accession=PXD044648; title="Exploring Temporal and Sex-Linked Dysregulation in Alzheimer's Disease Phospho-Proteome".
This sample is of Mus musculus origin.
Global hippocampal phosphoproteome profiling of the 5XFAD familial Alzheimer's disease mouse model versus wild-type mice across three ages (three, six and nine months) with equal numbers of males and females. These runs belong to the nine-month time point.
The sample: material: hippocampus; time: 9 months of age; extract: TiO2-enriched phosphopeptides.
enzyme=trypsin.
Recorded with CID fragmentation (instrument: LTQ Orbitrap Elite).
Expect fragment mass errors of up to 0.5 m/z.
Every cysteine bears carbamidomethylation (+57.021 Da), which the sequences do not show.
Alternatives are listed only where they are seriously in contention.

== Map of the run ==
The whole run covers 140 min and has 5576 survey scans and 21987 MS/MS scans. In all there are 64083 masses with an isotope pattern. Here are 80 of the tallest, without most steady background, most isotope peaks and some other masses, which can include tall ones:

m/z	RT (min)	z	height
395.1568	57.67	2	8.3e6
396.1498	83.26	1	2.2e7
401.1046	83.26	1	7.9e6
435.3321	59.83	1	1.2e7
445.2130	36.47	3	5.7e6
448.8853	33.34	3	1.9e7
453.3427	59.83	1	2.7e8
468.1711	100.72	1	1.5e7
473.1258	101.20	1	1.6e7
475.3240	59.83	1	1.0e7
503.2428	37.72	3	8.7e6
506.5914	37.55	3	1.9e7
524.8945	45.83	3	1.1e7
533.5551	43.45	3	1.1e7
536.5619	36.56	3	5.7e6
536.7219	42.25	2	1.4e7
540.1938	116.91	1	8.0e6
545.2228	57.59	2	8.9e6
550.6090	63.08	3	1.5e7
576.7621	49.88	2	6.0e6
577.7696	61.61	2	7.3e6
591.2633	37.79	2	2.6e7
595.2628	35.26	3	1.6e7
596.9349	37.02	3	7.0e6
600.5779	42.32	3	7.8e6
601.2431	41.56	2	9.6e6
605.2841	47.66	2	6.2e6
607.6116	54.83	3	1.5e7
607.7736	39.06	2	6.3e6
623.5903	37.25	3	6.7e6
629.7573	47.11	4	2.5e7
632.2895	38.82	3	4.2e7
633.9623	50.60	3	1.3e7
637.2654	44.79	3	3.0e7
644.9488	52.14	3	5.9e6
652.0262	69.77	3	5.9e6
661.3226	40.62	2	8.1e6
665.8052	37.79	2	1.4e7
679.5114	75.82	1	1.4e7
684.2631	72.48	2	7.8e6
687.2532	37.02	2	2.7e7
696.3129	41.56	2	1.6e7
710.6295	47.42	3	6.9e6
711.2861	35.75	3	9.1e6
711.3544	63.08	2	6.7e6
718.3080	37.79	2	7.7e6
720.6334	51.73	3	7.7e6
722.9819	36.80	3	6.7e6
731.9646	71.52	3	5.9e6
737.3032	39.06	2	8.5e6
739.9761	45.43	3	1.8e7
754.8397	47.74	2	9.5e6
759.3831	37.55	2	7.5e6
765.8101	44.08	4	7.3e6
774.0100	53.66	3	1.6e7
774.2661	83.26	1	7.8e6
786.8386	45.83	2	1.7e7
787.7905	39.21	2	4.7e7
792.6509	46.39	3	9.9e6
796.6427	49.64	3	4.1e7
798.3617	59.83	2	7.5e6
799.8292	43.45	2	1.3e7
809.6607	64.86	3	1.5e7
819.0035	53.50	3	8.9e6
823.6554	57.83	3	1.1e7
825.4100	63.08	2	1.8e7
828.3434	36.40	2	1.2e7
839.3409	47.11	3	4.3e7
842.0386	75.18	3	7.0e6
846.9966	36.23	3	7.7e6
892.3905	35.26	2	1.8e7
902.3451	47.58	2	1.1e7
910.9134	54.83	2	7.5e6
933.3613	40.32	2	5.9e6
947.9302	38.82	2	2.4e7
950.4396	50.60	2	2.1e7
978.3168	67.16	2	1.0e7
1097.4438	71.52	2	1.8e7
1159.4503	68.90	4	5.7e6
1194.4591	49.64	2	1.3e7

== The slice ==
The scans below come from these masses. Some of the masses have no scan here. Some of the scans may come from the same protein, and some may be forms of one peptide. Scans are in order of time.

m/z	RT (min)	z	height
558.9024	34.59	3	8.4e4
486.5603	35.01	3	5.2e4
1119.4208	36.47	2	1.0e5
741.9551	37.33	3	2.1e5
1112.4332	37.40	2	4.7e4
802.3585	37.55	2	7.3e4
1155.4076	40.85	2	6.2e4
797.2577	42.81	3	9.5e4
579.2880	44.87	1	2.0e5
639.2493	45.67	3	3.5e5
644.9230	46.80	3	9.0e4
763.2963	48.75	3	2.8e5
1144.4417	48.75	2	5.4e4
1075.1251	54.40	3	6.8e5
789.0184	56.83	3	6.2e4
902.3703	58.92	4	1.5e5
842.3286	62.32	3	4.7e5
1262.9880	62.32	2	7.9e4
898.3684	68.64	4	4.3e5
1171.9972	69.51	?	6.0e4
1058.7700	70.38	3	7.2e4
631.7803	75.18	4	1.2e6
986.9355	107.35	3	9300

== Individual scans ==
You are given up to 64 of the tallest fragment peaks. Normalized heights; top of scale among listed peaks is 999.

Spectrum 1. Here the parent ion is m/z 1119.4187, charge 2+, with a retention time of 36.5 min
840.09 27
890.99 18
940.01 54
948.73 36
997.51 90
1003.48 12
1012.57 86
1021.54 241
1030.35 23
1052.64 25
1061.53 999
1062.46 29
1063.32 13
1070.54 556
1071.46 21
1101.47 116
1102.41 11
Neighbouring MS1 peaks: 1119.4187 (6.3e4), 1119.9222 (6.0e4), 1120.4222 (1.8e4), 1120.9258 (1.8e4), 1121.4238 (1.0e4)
Interpreted peaks: 840.09 (y14^2), 940.01 (y16^2), 997.51 (y17^2 or b9), 1070.54 (parent-H3PO4^2)
Top candidate: EDDAES(ph)GGRRS(ph)EAEEGEVR
Certainty: tentative
From: Erythrocyte membrane protein band 4.1 like 1 (Epb41l1, E9PV14), if the peptide is right

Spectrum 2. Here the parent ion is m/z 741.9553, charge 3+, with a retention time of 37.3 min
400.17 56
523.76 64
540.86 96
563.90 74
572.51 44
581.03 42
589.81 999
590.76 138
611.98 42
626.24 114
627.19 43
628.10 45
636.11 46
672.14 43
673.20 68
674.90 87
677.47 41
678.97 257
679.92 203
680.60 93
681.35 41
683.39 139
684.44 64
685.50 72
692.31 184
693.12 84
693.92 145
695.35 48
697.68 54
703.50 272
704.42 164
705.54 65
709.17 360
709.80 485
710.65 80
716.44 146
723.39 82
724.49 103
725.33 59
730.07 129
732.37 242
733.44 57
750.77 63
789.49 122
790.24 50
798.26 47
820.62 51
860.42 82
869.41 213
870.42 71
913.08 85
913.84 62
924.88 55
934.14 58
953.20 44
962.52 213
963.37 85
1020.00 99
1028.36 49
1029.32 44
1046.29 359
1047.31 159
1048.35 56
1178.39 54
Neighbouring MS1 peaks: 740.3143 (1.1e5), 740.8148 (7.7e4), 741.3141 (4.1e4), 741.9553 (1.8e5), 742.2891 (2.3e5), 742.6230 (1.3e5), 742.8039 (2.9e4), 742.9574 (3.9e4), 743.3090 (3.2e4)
Interpreted peaks: 400.17 (y4), 626.24 (y6), 953.20 (y8), 1178.39 (y10), 589.81 (y10^2), 789.49 (y14^2), 869.41 (y15^2), 962.52 (y17^2), 1020.00 (y18^2), 680.60 (y18^3), 1046.29 (b11), 523.76 (b11^2), 716.44 (b14^2), 913.08 (b17^2), 695.35 (y7-H3PO4), 540.86 (y10-H3PO4^2), 1028.36 (b11-H2O), 750.77 (b15-H3PO4^2), 860.42 (b9 or y15-H2O^2), 709.17 (parent-H3PO4^3), 627.19 (y6 M+1), 1047.31 (b11 M+1)
Top candidate: GGAN(deam)GECGRGEPQCS(ph)PEGPAR
Certainty: fairly confident
From: Potassium/sodium hyperpolarization-activated cyclic nucleotide-gated channel 2 (Hcn2, O88703)

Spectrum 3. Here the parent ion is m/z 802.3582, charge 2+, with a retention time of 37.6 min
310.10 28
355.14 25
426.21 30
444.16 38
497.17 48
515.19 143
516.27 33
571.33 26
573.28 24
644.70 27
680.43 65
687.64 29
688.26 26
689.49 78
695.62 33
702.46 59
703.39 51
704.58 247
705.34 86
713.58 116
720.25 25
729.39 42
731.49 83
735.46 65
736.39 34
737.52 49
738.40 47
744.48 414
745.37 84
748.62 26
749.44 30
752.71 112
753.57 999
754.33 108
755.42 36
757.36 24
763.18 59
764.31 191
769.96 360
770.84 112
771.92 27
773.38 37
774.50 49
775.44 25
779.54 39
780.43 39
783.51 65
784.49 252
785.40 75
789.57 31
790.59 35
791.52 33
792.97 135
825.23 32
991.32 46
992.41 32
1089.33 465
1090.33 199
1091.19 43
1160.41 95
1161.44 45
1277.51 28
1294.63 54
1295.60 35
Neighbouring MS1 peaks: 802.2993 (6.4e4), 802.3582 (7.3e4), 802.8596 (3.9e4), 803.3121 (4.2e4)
Interpreted peaks: 444.16 (y3), 515.19 (y4), 1089.33 (b9), 1160.41 (b10), 426.21 (y3-H2O), 720.25 (b6-H2O), 991.32 (b9-H3PO4), 753.57 (parent-H3PO4^2), 792.97 (parent-H2O^2), 516.27 (y4 M+1), 1090.33 (b9 M+1), 1161.44 (b10 M+1)
Top candidate: Y(ph)PRPSGSS(ph)PALRR
Certainty: fairly confident
From: Lactosylceramide alpha-2,3-sialyltransferase (St3gal5, A0A0U1RPP1)

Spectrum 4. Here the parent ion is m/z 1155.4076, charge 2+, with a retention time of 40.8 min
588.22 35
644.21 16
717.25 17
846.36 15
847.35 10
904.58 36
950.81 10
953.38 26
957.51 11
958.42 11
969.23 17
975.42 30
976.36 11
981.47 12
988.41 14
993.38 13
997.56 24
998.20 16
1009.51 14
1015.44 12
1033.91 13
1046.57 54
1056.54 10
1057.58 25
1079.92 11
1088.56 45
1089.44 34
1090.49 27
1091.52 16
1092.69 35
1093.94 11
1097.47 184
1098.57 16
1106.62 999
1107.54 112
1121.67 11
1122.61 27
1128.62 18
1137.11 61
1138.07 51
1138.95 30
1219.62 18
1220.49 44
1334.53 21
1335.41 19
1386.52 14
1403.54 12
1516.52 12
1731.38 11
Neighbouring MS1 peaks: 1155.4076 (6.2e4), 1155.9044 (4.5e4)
Interpreted peaks: 588.22 (y5), 975.42 (y8), 1334.53 (y11), 953.38 (y16^2), 1046.57 (y18^2), 1220.49 (b11), 1403.54 (y12-H3PO4), 904.58 (y16-H3PO4^2), 997.56 (y18-H3PO4^2), 993.38 (b10-H3PO4), 1122.61 (b11-H3PO4), 1106.62 (parent-H3PO4^2)
Top candidate: AFGESSTES(ph)DEDEEEGCSHK
Certainty: tentative
Alternative assignments: AFGES(ph)STESDEDEEEGCSHK (doubtful); AFGESS(ph)TESDEDEEEGCSHK (doubtful); AFGESST(ph)ESDEDEEEGCSHK (doubtful)
These differ only in where the modification sits.
From: E3 ubiquitin-protein ligase PPP1R11 (Ppp1r11, Q8K1L5)

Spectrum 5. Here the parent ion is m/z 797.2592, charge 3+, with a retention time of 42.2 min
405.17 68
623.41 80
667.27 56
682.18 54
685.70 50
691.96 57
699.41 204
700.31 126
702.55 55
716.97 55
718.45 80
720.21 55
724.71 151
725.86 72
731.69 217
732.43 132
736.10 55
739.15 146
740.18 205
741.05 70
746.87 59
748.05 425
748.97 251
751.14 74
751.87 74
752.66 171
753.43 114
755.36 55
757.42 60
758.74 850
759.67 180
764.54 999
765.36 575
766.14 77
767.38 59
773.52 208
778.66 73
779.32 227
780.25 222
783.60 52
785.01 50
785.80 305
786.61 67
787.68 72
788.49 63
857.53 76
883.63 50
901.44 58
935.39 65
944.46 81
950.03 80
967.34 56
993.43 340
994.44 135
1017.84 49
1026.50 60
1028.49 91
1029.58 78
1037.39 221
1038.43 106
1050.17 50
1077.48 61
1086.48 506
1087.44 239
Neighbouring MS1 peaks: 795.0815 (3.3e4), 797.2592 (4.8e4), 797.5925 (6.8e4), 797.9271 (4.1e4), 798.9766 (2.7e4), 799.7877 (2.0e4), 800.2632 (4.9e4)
Interpreted peaks: 950.03 (y15^2), 993.43 (y16^2), 1086.48 (y18^2), 724.71 (y18^3), 405.17 (b4), 779.32 (y6-H2O), 944.46 (y16-H3PO4^2), 1037.39 (y8-H2O or y18-H3PO4^2), 764.54 (parent-H3PO4^3)
Top candidate: AFGESS(ph)TESDEDEEEGCS(ph)HK
Certainty: doubtful
Alternative assignments: AFGES(ph)STESDEDEEEGCS(ph)HK (doubtful); AFGESST(ph)ESDEDEEEGCS(ph)HK (doubtful); AFGESS(ph)TES(ph)DEDEEEGCSHK (doubtful)
These differ only in where the modification sits.
From: E3 ubiquitin-protein ligase PPP1R11 (Ppp1r11, Q8K1L5), if the peptide is right

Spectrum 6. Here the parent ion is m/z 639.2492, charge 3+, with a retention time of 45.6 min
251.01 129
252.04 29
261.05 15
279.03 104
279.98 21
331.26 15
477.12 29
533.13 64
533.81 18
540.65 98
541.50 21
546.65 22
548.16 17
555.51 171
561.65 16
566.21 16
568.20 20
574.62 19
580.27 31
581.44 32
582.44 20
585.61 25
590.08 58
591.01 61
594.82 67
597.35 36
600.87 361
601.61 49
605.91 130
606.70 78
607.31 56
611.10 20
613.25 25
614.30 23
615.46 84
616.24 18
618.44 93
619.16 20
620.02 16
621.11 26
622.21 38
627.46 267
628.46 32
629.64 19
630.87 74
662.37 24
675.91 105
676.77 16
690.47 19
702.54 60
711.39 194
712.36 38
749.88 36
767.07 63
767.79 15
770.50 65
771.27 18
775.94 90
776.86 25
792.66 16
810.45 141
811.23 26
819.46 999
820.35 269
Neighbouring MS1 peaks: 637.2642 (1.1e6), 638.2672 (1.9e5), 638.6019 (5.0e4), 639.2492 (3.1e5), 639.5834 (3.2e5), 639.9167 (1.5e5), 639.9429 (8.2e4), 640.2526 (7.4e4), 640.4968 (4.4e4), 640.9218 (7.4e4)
Interpreted peaks: 613.25 (y5), 618.44 (y10^2), 675.91 (y11^2), 711.39 (y12^2), 775.94 (y13^2), 819.46 (y14^2), 600.87 (y15^3), 279.03 (b2), 662.37 (y12-H3PO4^2), 770.50 (y14-H3PO4^2), 810.45 (y14-H2O^2), 477.12 (b4-H2O), 251.01 (a2), 540.65 (y9-H3PO4^2 or y14-H2O^3)
Top candidate: DYSEADGLS(ph)ERTT(ph)PSK
Certainty: leaning
Alternative assignments: DYSEADGLS(ph)ERT(ph)TPSK (doubtful); DYSEADGLSERT(ph)T(ph)PSK (doubtful); DYSEADGLS(ph)ERTTPS(ph)K (doubtful)
These differ only in where the modification sits.
From: Erythrocyte membrane protein band 4.1 like 1 (Epb41l1, E9PV14)

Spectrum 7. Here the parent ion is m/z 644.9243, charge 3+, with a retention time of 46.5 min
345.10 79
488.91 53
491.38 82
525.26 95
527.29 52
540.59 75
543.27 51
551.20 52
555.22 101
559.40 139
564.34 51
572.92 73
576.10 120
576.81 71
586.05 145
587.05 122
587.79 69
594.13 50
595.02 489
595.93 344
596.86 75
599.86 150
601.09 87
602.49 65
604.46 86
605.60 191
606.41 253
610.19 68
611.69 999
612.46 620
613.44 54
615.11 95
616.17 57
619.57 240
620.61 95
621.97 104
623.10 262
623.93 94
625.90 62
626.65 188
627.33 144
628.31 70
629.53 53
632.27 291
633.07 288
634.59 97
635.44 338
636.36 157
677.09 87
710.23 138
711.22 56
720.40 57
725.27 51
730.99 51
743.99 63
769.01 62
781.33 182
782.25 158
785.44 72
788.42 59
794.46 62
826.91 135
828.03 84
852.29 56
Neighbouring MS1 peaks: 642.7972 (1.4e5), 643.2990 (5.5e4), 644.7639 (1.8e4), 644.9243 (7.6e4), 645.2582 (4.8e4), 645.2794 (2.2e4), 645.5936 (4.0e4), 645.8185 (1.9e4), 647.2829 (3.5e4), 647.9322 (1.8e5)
Interpreted peaks: 623.10 (y5), 710.23 (y6), 781.33 (y7), 852.29 (y8), 491.38 (y9^2), 604.46 (y11^2), 725.27 (b6), 576.10 (b10^2), 525.26 (y5-H3PO4), 527.29 (b10-H3PO4^2), 606.41 (b12-H3PO4^2), 623.93 (y5 M+1), 711.22 (y6 M+1)
Top candidate: EEVAS(ph)EPEEAASPTT(ph)PK picked at isotope +1
Certainty: tentative
Alternative assignments: EEVAS(ph)EPEEAAS(ph)PTTPK picked at isotope +1 (doubtful); EEVAS(ph)EPEEAASPT(ph)TPK picked at isotope +1 (doubtful)
These differ only in where the modification sits.
From: Nucleolar protein 56 (Nop56, Q9D6Z1)

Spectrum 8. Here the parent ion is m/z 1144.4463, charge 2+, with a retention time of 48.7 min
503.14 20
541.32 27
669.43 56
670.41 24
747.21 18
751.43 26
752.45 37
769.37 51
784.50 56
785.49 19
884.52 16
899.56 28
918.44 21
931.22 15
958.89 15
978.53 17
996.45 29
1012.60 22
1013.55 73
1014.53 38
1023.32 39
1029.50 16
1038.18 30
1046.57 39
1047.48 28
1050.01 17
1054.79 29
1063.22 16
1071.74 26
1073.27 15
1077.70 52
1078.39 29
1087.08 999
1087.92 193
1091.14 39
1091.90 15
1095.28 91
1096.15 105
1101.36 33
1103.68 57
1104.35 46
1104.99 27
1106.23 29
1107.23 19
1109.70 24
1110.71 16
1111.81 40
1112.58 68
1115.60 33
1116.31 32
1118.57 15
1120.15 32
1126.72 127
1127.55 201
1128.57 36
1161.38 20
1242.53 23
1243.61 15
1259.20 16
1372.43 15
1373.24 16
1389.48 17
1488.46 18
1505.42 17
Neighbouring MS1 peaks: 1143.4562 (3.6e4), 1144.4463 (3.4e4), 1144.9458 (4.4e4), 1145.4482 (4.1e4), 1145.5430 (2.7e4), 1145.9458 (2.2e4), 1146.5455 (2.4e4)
Interpreted peaks: 541.32 (y5), 669.43 (y6), 784.50 (y7), 899.56 (y8), 1012.60 (y9), 1127.55 (y10), 1242.53 (y11), 1161.38 (b9), 1109.70 (y10-H2O), 503.14 (b4-NH3), 1095.28 (parent-H3PO4^2), 670.41 (y6 M+1), 785.49 (y7 M+1), 1110.71 (y10-H2O M+1), 1128.57 (y10 M+1), 1243.61 (y11 M+1)
Top candidate: QDEM(ox)DES(ph)DDDLDDKPSPIK
Certainty: confident
From: Arf-GAP with SH3 domain, ANK repeat and PH domain-containing protein 1 (Asap1, Q9QWY8)

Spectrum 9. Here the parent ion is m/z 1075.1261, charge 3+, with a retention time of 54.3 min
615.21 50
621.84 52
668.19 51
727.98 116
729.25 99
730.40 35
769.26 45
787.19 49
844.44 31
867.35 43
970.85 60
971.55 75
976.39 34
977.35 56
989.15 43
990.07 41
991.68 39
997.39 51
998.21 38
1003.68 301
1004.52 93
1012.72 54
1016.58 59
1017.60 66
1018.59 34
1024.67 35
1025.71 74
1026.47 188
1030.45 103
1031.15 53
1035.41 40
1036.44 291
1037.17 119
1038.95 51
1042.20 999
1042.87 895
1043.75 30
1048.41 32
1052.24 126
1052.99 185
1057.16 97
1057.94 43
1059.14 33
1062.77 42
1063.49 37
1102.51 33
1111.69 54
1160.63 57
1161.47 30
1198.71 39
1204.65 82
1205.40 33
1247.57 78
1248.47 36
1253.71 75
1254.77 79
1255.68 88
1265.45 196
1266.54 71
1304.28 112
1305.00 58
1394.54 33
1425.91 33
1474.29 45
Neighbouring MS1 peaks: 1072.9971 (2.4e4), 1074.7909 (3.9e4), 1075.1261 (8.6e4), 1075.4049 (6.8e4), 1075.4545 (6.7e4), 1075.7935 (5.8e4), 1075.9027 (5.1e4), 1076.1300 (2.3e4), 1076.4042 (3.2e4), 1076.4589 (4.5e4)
Interpreted peaks: 615.21 (y5), 1048.41 (y8), 1052.99 (y17^2), 1030.45 (y8-H2O), 1255.68 (y22-H3PO4^2), 1425.91 (b26-H3PO4^2), 1036.44 (y27-H2O^3 or y27-NH3^3), 1042.87 (parent-H3PO4^3)
Top candidate: VDNSSLTGESEPQTRSPECTHES(ph)PLETR
Certainty: leaning
Alternative assignments: VDNSSLTGESEPQTRS(ph)PECTHESPLETR (doubtful)
These differ only in where the modification sits.
From: Potassium-transporting ATPase alpha chain 1 (Atp4a, Q64436)

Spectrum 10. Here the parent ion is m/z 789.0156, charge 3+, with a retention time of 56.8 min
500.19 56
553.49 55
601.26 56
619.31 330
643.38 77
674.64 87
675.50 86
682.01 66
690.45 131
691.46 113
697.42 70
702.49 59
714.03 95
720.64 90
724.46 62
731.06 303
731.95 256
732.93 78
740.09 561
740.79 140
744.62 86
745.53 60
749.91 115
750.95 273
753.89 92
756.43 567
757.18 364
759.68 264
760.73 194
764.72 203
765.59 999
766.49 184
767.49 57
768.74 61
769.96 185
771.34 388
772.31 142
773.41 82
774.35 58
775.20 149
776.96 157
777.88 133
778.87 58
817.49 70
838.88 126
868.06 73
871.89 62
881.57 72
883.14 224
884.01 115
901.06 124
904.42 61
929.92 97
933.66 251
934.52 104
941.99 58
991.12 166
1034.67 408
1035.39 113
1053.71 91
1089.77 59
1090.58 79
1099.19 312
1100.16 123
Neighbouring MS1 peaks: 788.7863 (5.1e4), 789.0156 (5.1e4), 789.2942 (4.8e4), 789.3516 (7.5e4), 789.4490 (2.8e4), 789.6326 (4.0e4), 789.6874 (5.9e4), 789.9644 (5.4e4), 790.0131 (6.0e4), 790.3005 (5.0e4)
Interpreted peaks: 553.49 (y9^2), 883.14 (y15^2), 933.66 (y16^2), 991.12 (y17^2), 1034.67 (y18^2), 1099.19 (y19^2), 765.59 (y20^3), 500.19 (b5), 601.26 (b6), 1053.71 (b19^2)
Top candidate: APESDTGDEDQDQERDAVFLK
Certainty: confident
From: Erythrocyte membrane protein band 4.1 like 1 (Epb41l1, E9PV14)

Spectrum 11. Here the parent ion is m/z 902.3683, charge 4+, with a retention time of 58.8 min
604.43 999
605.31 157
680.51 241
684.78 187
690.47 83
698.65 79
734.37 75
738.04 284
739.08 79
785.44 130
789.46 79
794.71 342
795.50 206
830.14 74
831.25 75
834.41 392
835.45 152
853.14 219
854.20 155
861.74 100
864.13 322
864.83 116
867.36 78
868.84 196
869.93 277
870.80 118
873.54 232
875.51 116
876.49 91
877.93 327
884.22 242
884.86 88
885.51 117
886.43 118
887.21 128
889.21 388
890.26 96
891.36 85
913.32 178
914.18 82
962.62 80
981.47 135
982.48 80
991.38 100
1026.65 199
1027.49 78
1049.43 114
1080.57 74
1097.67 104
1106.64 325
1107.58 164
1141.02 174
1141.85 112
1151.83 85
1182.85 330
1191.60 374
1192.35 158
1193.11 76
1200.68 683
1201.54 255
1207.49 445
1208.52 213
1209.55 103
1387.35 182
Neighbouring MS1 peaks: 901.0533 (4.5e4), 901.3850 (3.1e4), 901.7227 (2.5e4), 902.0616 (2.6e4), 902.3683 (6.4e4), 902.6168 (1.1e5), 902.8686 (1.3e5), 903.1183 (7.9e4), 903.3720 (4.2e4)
Interpreted peaks: 834.41 (y7), 981.47 (y8), 1207.49 (y10), 604.43 (y10^2), 698.65 (y12^2), 830.14 (b8), 884.22 (b17^2), 962.62 (b18^2), 1106.64 (b21^2), 1200.68 (b23^2), 1387.35 (b26^2), 875.51 (b17-H2O^2), 913.32 (b18-H3PO4^2), 1141.02 (b22-H2O^2), 1191.60 (b23-H2O^2), 1026.65 (y18^2 or b20^2), 877.93 (parent-H3PO4^4), 982.48 (y8 M+1), 1208.52 (y10 M+1)
Top candidate: GPSSQEDESGGLEDS(ph)PDRGACSTPEM(ox)PQFESVK
Certainty: doubtful
Alternative assignments: GPSSQEDES(ph)GGLEDSPDRGACSTPEM(ox)PQFESVK (doubtful); GPSS(ph)QEDESGGLEDSPDRGACSTPEM(ox)PQFESVK (doubtful); GPS(ph)SQEDESGGLEDSPDRGACSTPEM(ox)PQFESVK (doubtful)
These differ only in where the modification sits.
From: Erythrocyte membrane protein band 4.1 like 1 (Epb41l1, E9PV14)

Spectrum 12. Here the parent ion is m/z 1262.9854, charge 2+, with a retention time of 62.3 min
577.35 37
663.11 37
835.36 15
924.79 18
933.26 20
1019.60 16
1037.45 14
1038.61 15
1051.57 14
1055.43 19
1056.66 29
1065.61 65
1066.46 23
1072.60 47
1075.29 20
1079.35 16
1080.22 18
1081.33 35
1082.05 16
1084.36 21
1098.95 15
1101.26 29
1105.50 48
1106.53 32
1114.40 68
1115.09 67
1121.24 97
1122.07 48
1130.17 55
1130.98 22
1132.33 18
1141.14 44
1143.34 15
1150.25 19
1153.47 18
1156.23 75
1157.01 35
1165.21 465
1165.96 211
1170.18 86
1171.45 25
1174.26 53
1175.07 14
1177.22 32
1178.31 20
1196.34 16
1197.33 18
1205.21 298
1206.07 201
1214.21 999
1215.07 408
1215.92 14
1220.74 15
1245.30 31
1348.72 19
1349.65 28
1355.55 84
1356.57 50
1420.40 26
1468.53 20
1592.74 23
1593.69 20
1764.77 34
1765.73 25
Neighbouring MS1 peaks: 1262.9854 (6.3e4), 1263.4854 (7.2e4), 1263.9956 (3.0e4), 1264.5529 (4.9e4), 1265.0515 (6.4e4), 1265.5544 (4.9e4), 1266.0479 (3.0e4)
Interpreted peaks: 577.35 (y5), 1105.50 (y9), 1592.74 (y13), 1764.77 (y15), 1114.40 (y18^2), 933.26 (b8), 1177.22 (b10), 1420.40 (b12), 1065.61 (y18-H3PO4^2), 1130.17 (y19-H3PO4^2), 1170.18 (y19-H2O^2), 663.11 (b6-H3PO4), 835.36 (b8-H3PO4), 1079.35 (b10-H3PO4), 1084.36 (b19-H3PO4^2), 1141.14 (b20-H3PO4^2), 1214.21 (parent-H3PO4^2), 1106.53 (y9 M+1), 1178.31 (b10 M+1), 1593.69 (y13 M+1), 1765.73 (y15 M+1)
Top candidate: APES(ph)DT(ph)GDEDQDQERDAVFLK
Certainty: confident
From: Erythrocyte membrane protein band 4.1 like 1 (Epb41l1, E9PV14)

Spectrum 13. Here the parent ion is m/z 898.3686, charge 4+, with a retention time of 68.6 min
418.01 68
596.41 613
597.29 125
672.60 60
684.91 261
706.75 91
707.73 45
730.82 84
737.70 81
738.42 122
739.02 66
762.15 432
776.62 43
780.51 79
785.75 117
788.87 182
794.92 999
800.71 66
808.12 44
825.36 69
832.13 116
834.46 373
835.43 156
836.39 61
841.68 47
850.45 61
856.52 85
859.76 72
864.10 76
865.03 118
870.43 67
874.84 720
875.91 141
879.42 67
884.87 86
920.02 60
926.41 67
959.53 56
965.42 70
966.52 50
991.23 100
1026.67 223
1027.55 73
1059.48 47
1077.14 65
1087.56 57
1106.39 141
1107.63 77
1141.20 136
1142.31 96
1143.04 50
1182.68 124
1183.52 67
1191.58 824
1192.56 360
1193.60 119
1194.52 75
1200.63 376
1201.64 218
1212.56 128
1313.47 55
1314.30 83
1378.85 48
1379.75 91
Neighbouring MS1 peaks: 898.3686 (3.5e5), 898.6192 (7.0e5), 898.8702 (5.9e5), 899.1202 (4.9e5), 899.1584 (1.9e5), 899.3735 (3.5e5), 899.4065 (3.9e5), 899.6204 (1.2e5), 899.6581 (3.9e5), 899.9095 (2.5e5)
Interpreted peaks: 834.46 (y7), 965.42 (y8), 1191.58 (y10), 596.41 (y10^2), 1379.75 (y12), 991.23 (b19^2), 1026.67 (b20^2), 1106.39 (b21^2), 1200.63 (b23^2), 1313.47 (b25^2), 1141.20 (b22-H2O^2), 966.52 (y8 M+1), 1192.56 (y10 M+1)
Top candidate: GPSS(ph)QEDESGGLEDSPDRGACSTPEMPQFESVK
Certainty: doubtful
Alternative assignments: GPS(ph)SQEDESGGLEDSPDRGACSTPEMPQFESVK (doubtful); GPSSQEDESGGLEDS(ph)PDRGACSTPEMPQFESVK (doubtful); GPSSQEDES(ph)GGLEDSPDRGACSTPEMPQFESVK (doubtful)
These differ only in where the modification sits.
From: Erythrocyte membrane protein band 4.1 like 1 (Epb41l1, E9PV14)

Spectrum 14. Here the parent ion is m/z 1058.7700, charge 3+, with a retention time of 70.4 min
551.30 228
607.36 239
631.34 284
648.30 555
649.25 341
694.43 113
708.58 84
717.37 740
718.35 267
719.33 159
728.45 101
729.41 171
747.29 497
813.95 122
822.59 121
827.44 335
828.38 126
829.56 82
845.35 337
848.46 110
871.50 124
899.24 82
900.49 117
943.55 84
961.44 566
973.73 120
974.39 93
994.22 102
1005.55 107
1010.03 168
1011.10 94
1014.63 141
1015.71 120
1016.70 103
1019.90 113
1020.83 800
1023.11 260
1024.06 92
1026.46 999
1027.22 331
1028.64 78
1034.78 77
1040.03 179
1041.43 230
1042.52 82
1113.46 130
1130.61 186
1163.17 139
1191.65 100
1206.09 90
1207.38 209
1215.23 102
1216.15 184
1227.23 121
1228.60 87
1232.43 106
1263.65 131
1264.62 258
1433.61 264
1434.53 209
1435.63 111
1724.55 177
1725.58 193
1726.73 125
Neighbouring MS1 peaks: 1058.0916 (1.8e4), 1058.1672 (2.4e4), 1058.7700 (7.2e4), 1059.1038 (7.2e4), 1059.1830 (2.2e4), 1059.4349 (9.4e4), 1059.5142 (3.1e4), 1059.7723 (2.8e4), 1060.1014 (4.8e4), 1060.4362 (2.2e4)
Interpreted peaks: 551.30 (y4), 648.30 (y5), 719.33 (y6), 848.46 (y7), 1207.38 (y10), 1433.61 (y12), 717.37 (y12^2), 994.22 (y16^2), 1023.11 (y17^2), 1130.61 (b9), 871.50 (b14^2), 1228.60 (b20^2), 631.34 (y5-NH3), 822.59 (b14-H3PO4^2), 1040.03 (b17-H2O^2), 1215.23 (b21-H3PO4^2), 1263.65 (b22-H3PO4^2), 1026.46 (parent-H3PO4^3), 1434.53 (y12 M+1)
Top candidate: QREM(ox)LLEDVGS(ph)EEEPEEDDEAPFQEK
Certainty: fairly confident
From: Nuclear ubiquitous casein and cyclin-dependent kinase substrate 1 (Nucks1, Q80XU3)

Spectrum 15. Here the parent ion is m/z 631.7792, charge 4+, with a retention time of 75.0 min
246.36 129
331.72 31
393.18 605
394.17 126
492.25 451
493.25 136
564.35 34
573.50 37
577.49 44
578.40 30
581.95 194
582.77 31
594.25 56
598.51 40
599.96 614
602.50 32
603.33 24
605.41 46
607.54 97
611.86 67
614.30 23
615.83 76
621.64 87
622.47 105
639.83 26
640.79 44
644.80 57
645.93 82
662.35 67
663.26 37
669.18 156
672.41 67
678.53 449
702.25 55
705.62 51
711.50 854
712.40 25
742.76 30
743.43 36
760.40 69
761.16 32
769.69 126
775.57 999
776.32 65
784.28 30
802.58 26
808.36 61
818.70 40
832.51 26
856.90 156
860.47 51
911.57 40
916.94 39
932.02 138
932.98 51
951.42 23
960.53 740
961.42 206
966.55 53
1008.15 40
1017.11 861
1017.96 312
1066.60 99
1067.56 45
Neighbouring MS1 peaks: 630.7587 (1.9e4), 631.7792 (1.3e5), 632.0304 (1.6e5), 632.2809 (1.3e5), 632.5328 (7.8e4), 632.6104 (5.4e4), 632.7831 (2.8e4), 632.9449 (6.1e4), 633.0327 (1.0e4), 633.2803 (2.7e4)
Interpreted peaks: 246.36 (y2), 393.18 (y3), 492.25 (y4), 605.41 (y5), 662.35 (y6), 669.18 (b11^2), 932.02 (b15^2), 621.64 (b15^3), 960.53 (b16^2), 1017.11 (b17^2), 678.53 (b17^3), 1066.60 (b18^2), 711.50 (b18^3), 911.57 (b16-H3PO4^2), 645.93 (b17-H3PO4^3), 607.54 (parent-H3PO4^4), 394.17 (y3 M+1), 493.25 (y4 M+1)
Top candidate: S(ph)LPELDRDKSDSET(ph)EGLVFAR
Certainty: tentative
Alternative assignments: S(ph)LPELDRDKSDS(ph)ETEGLVFAR (doubtful); SLPELDRDKS(ph)DSET(ph)EGLVFAR (doubtful); S(ph)LPELDRDKS(ph)DSETEGLVFAR (doubtful)
These differ only in where the modification sits.
From: Erythrocyte membrane protein band 4.1 like 1 (Epb41l1, E9PV14)

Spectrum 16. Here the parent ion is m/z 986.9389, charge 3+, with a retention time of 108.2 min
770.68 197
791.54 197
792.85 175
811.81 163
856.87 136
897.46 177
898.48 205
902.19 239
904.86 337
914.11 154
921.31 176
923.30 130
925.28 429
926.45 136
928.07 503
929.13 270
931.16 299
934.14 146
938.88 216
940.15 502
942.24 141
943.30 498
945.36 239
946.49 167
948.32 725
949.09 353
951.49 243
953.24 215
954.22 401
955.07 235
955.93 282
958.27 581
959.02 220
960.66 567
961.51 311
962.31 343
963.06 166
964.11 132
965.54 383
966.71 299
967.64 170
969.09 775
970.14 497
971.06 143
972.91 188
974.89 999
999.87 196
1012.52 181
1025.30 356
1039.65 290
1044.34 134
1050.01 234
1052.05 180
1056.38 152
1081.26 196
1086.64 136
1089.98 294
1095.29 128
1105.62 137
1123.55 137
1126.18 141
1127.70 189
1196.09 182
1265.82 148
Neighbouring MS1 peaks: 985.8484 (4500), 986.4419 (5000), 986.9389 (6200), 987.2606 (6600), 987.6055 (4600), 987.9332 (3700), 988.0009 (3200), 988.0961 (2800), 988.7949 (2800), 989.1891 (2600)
Interpreted peaks: -
Top candidate: unidentified

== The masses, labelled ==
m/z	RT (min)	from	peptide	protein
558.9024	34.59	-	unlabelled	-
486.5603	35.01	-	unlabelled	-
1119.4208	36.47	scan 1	EDDAES(ph)GGRRS(ph)EAEEGEVR (uncertain)	Epb41l1, if the peptide is right
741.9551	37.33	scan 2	GGAN(deam)GECGRGEPQCS(ph)PEGPAR	Hcn2
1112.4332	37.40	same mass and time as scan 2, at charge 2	GGAN(deam)GECGRGEPQCS(ph)PEGPAR	Hcn2
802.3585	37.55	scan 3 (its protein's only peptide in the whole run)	Y(ph)PRPSGSS(ph)PALRR	St3gal5 (rests on one peptide)
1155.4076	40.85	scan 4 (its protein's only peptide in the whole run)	AFGESSTES(ph)DEDEEEGCSHK (site uncertain)	Ppp1r11 (rests on one peptide)
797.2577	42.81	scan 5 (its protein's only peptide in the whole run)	AFGESS(ph)TESDEDEEEGCS(ph)HK (only a guess)	Ppp1r11, if the peptide is right (rests on one peptide)
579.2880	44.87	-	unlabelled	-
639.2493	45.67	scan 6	DYSEADGLS(ph)ERTT(ph)PSK (site uncertain)	Epb41l1
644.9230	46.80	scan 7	EEVAS(ph)EPEEAASPTT(ph)PK picked at isotope +1 (site uncertain)	Nop56
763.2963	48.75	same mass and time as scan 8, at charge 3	QDEM(ox)DES(ph)DDDLDDKPSPIK	Asap1
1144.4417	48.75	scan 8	QDEM(ox)DES(ph)DDDLDDKPSPIK	Asap1
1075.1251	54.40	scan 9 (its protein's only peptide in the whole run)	VDNSSLTGESEPQTRSPECTHES(ph)PLETR (site uncertain)	Atp4a (rests on one peptide)
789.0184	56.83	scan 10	APESDTGDEDQDQERDAVFLK	Epb41l1
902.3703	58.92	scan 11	GPSSQEDESGGLEDS(ph)PDRGACSTPEM(ox)PQFESVK (site uncertain)	Epb41l1
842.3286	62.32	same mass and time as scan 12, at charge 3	APES(ph)DT(ph)GDEDQDQERDAVFLK	Epb41l1
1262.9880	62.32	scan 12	APES(ph)DT(ph)GDEDQDQERDAVFLK	Epb41l1
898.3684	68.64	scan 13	GPSS(ph)QEDESGGLEDSPDRGACSTPEMPQFESVK (site uncertain)	Epb41l1
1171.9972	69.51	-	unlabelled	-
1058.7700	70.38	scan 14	QREM(ox)LLEDVGS(ph)EEEPEEDDEAPFQEK	Nucks1
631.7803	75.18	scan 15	S(ph)LPELDRDKSDSET(ph)EGLVFAR (site uncertain)	Epb41l1
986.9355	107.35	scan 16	unlabelled	-

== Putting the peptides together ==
- Scans 6, 10, 11, 12, 13 and 15: 4 peptides of Erythrocyte membrane protein band 4.1 like 1 (Epb41l1, E9PV14). These scans cover residues 67-82, 1252-1272, 1316-1336 and 1340-1372 of its 1556 residues. Scan 1 may belong here too.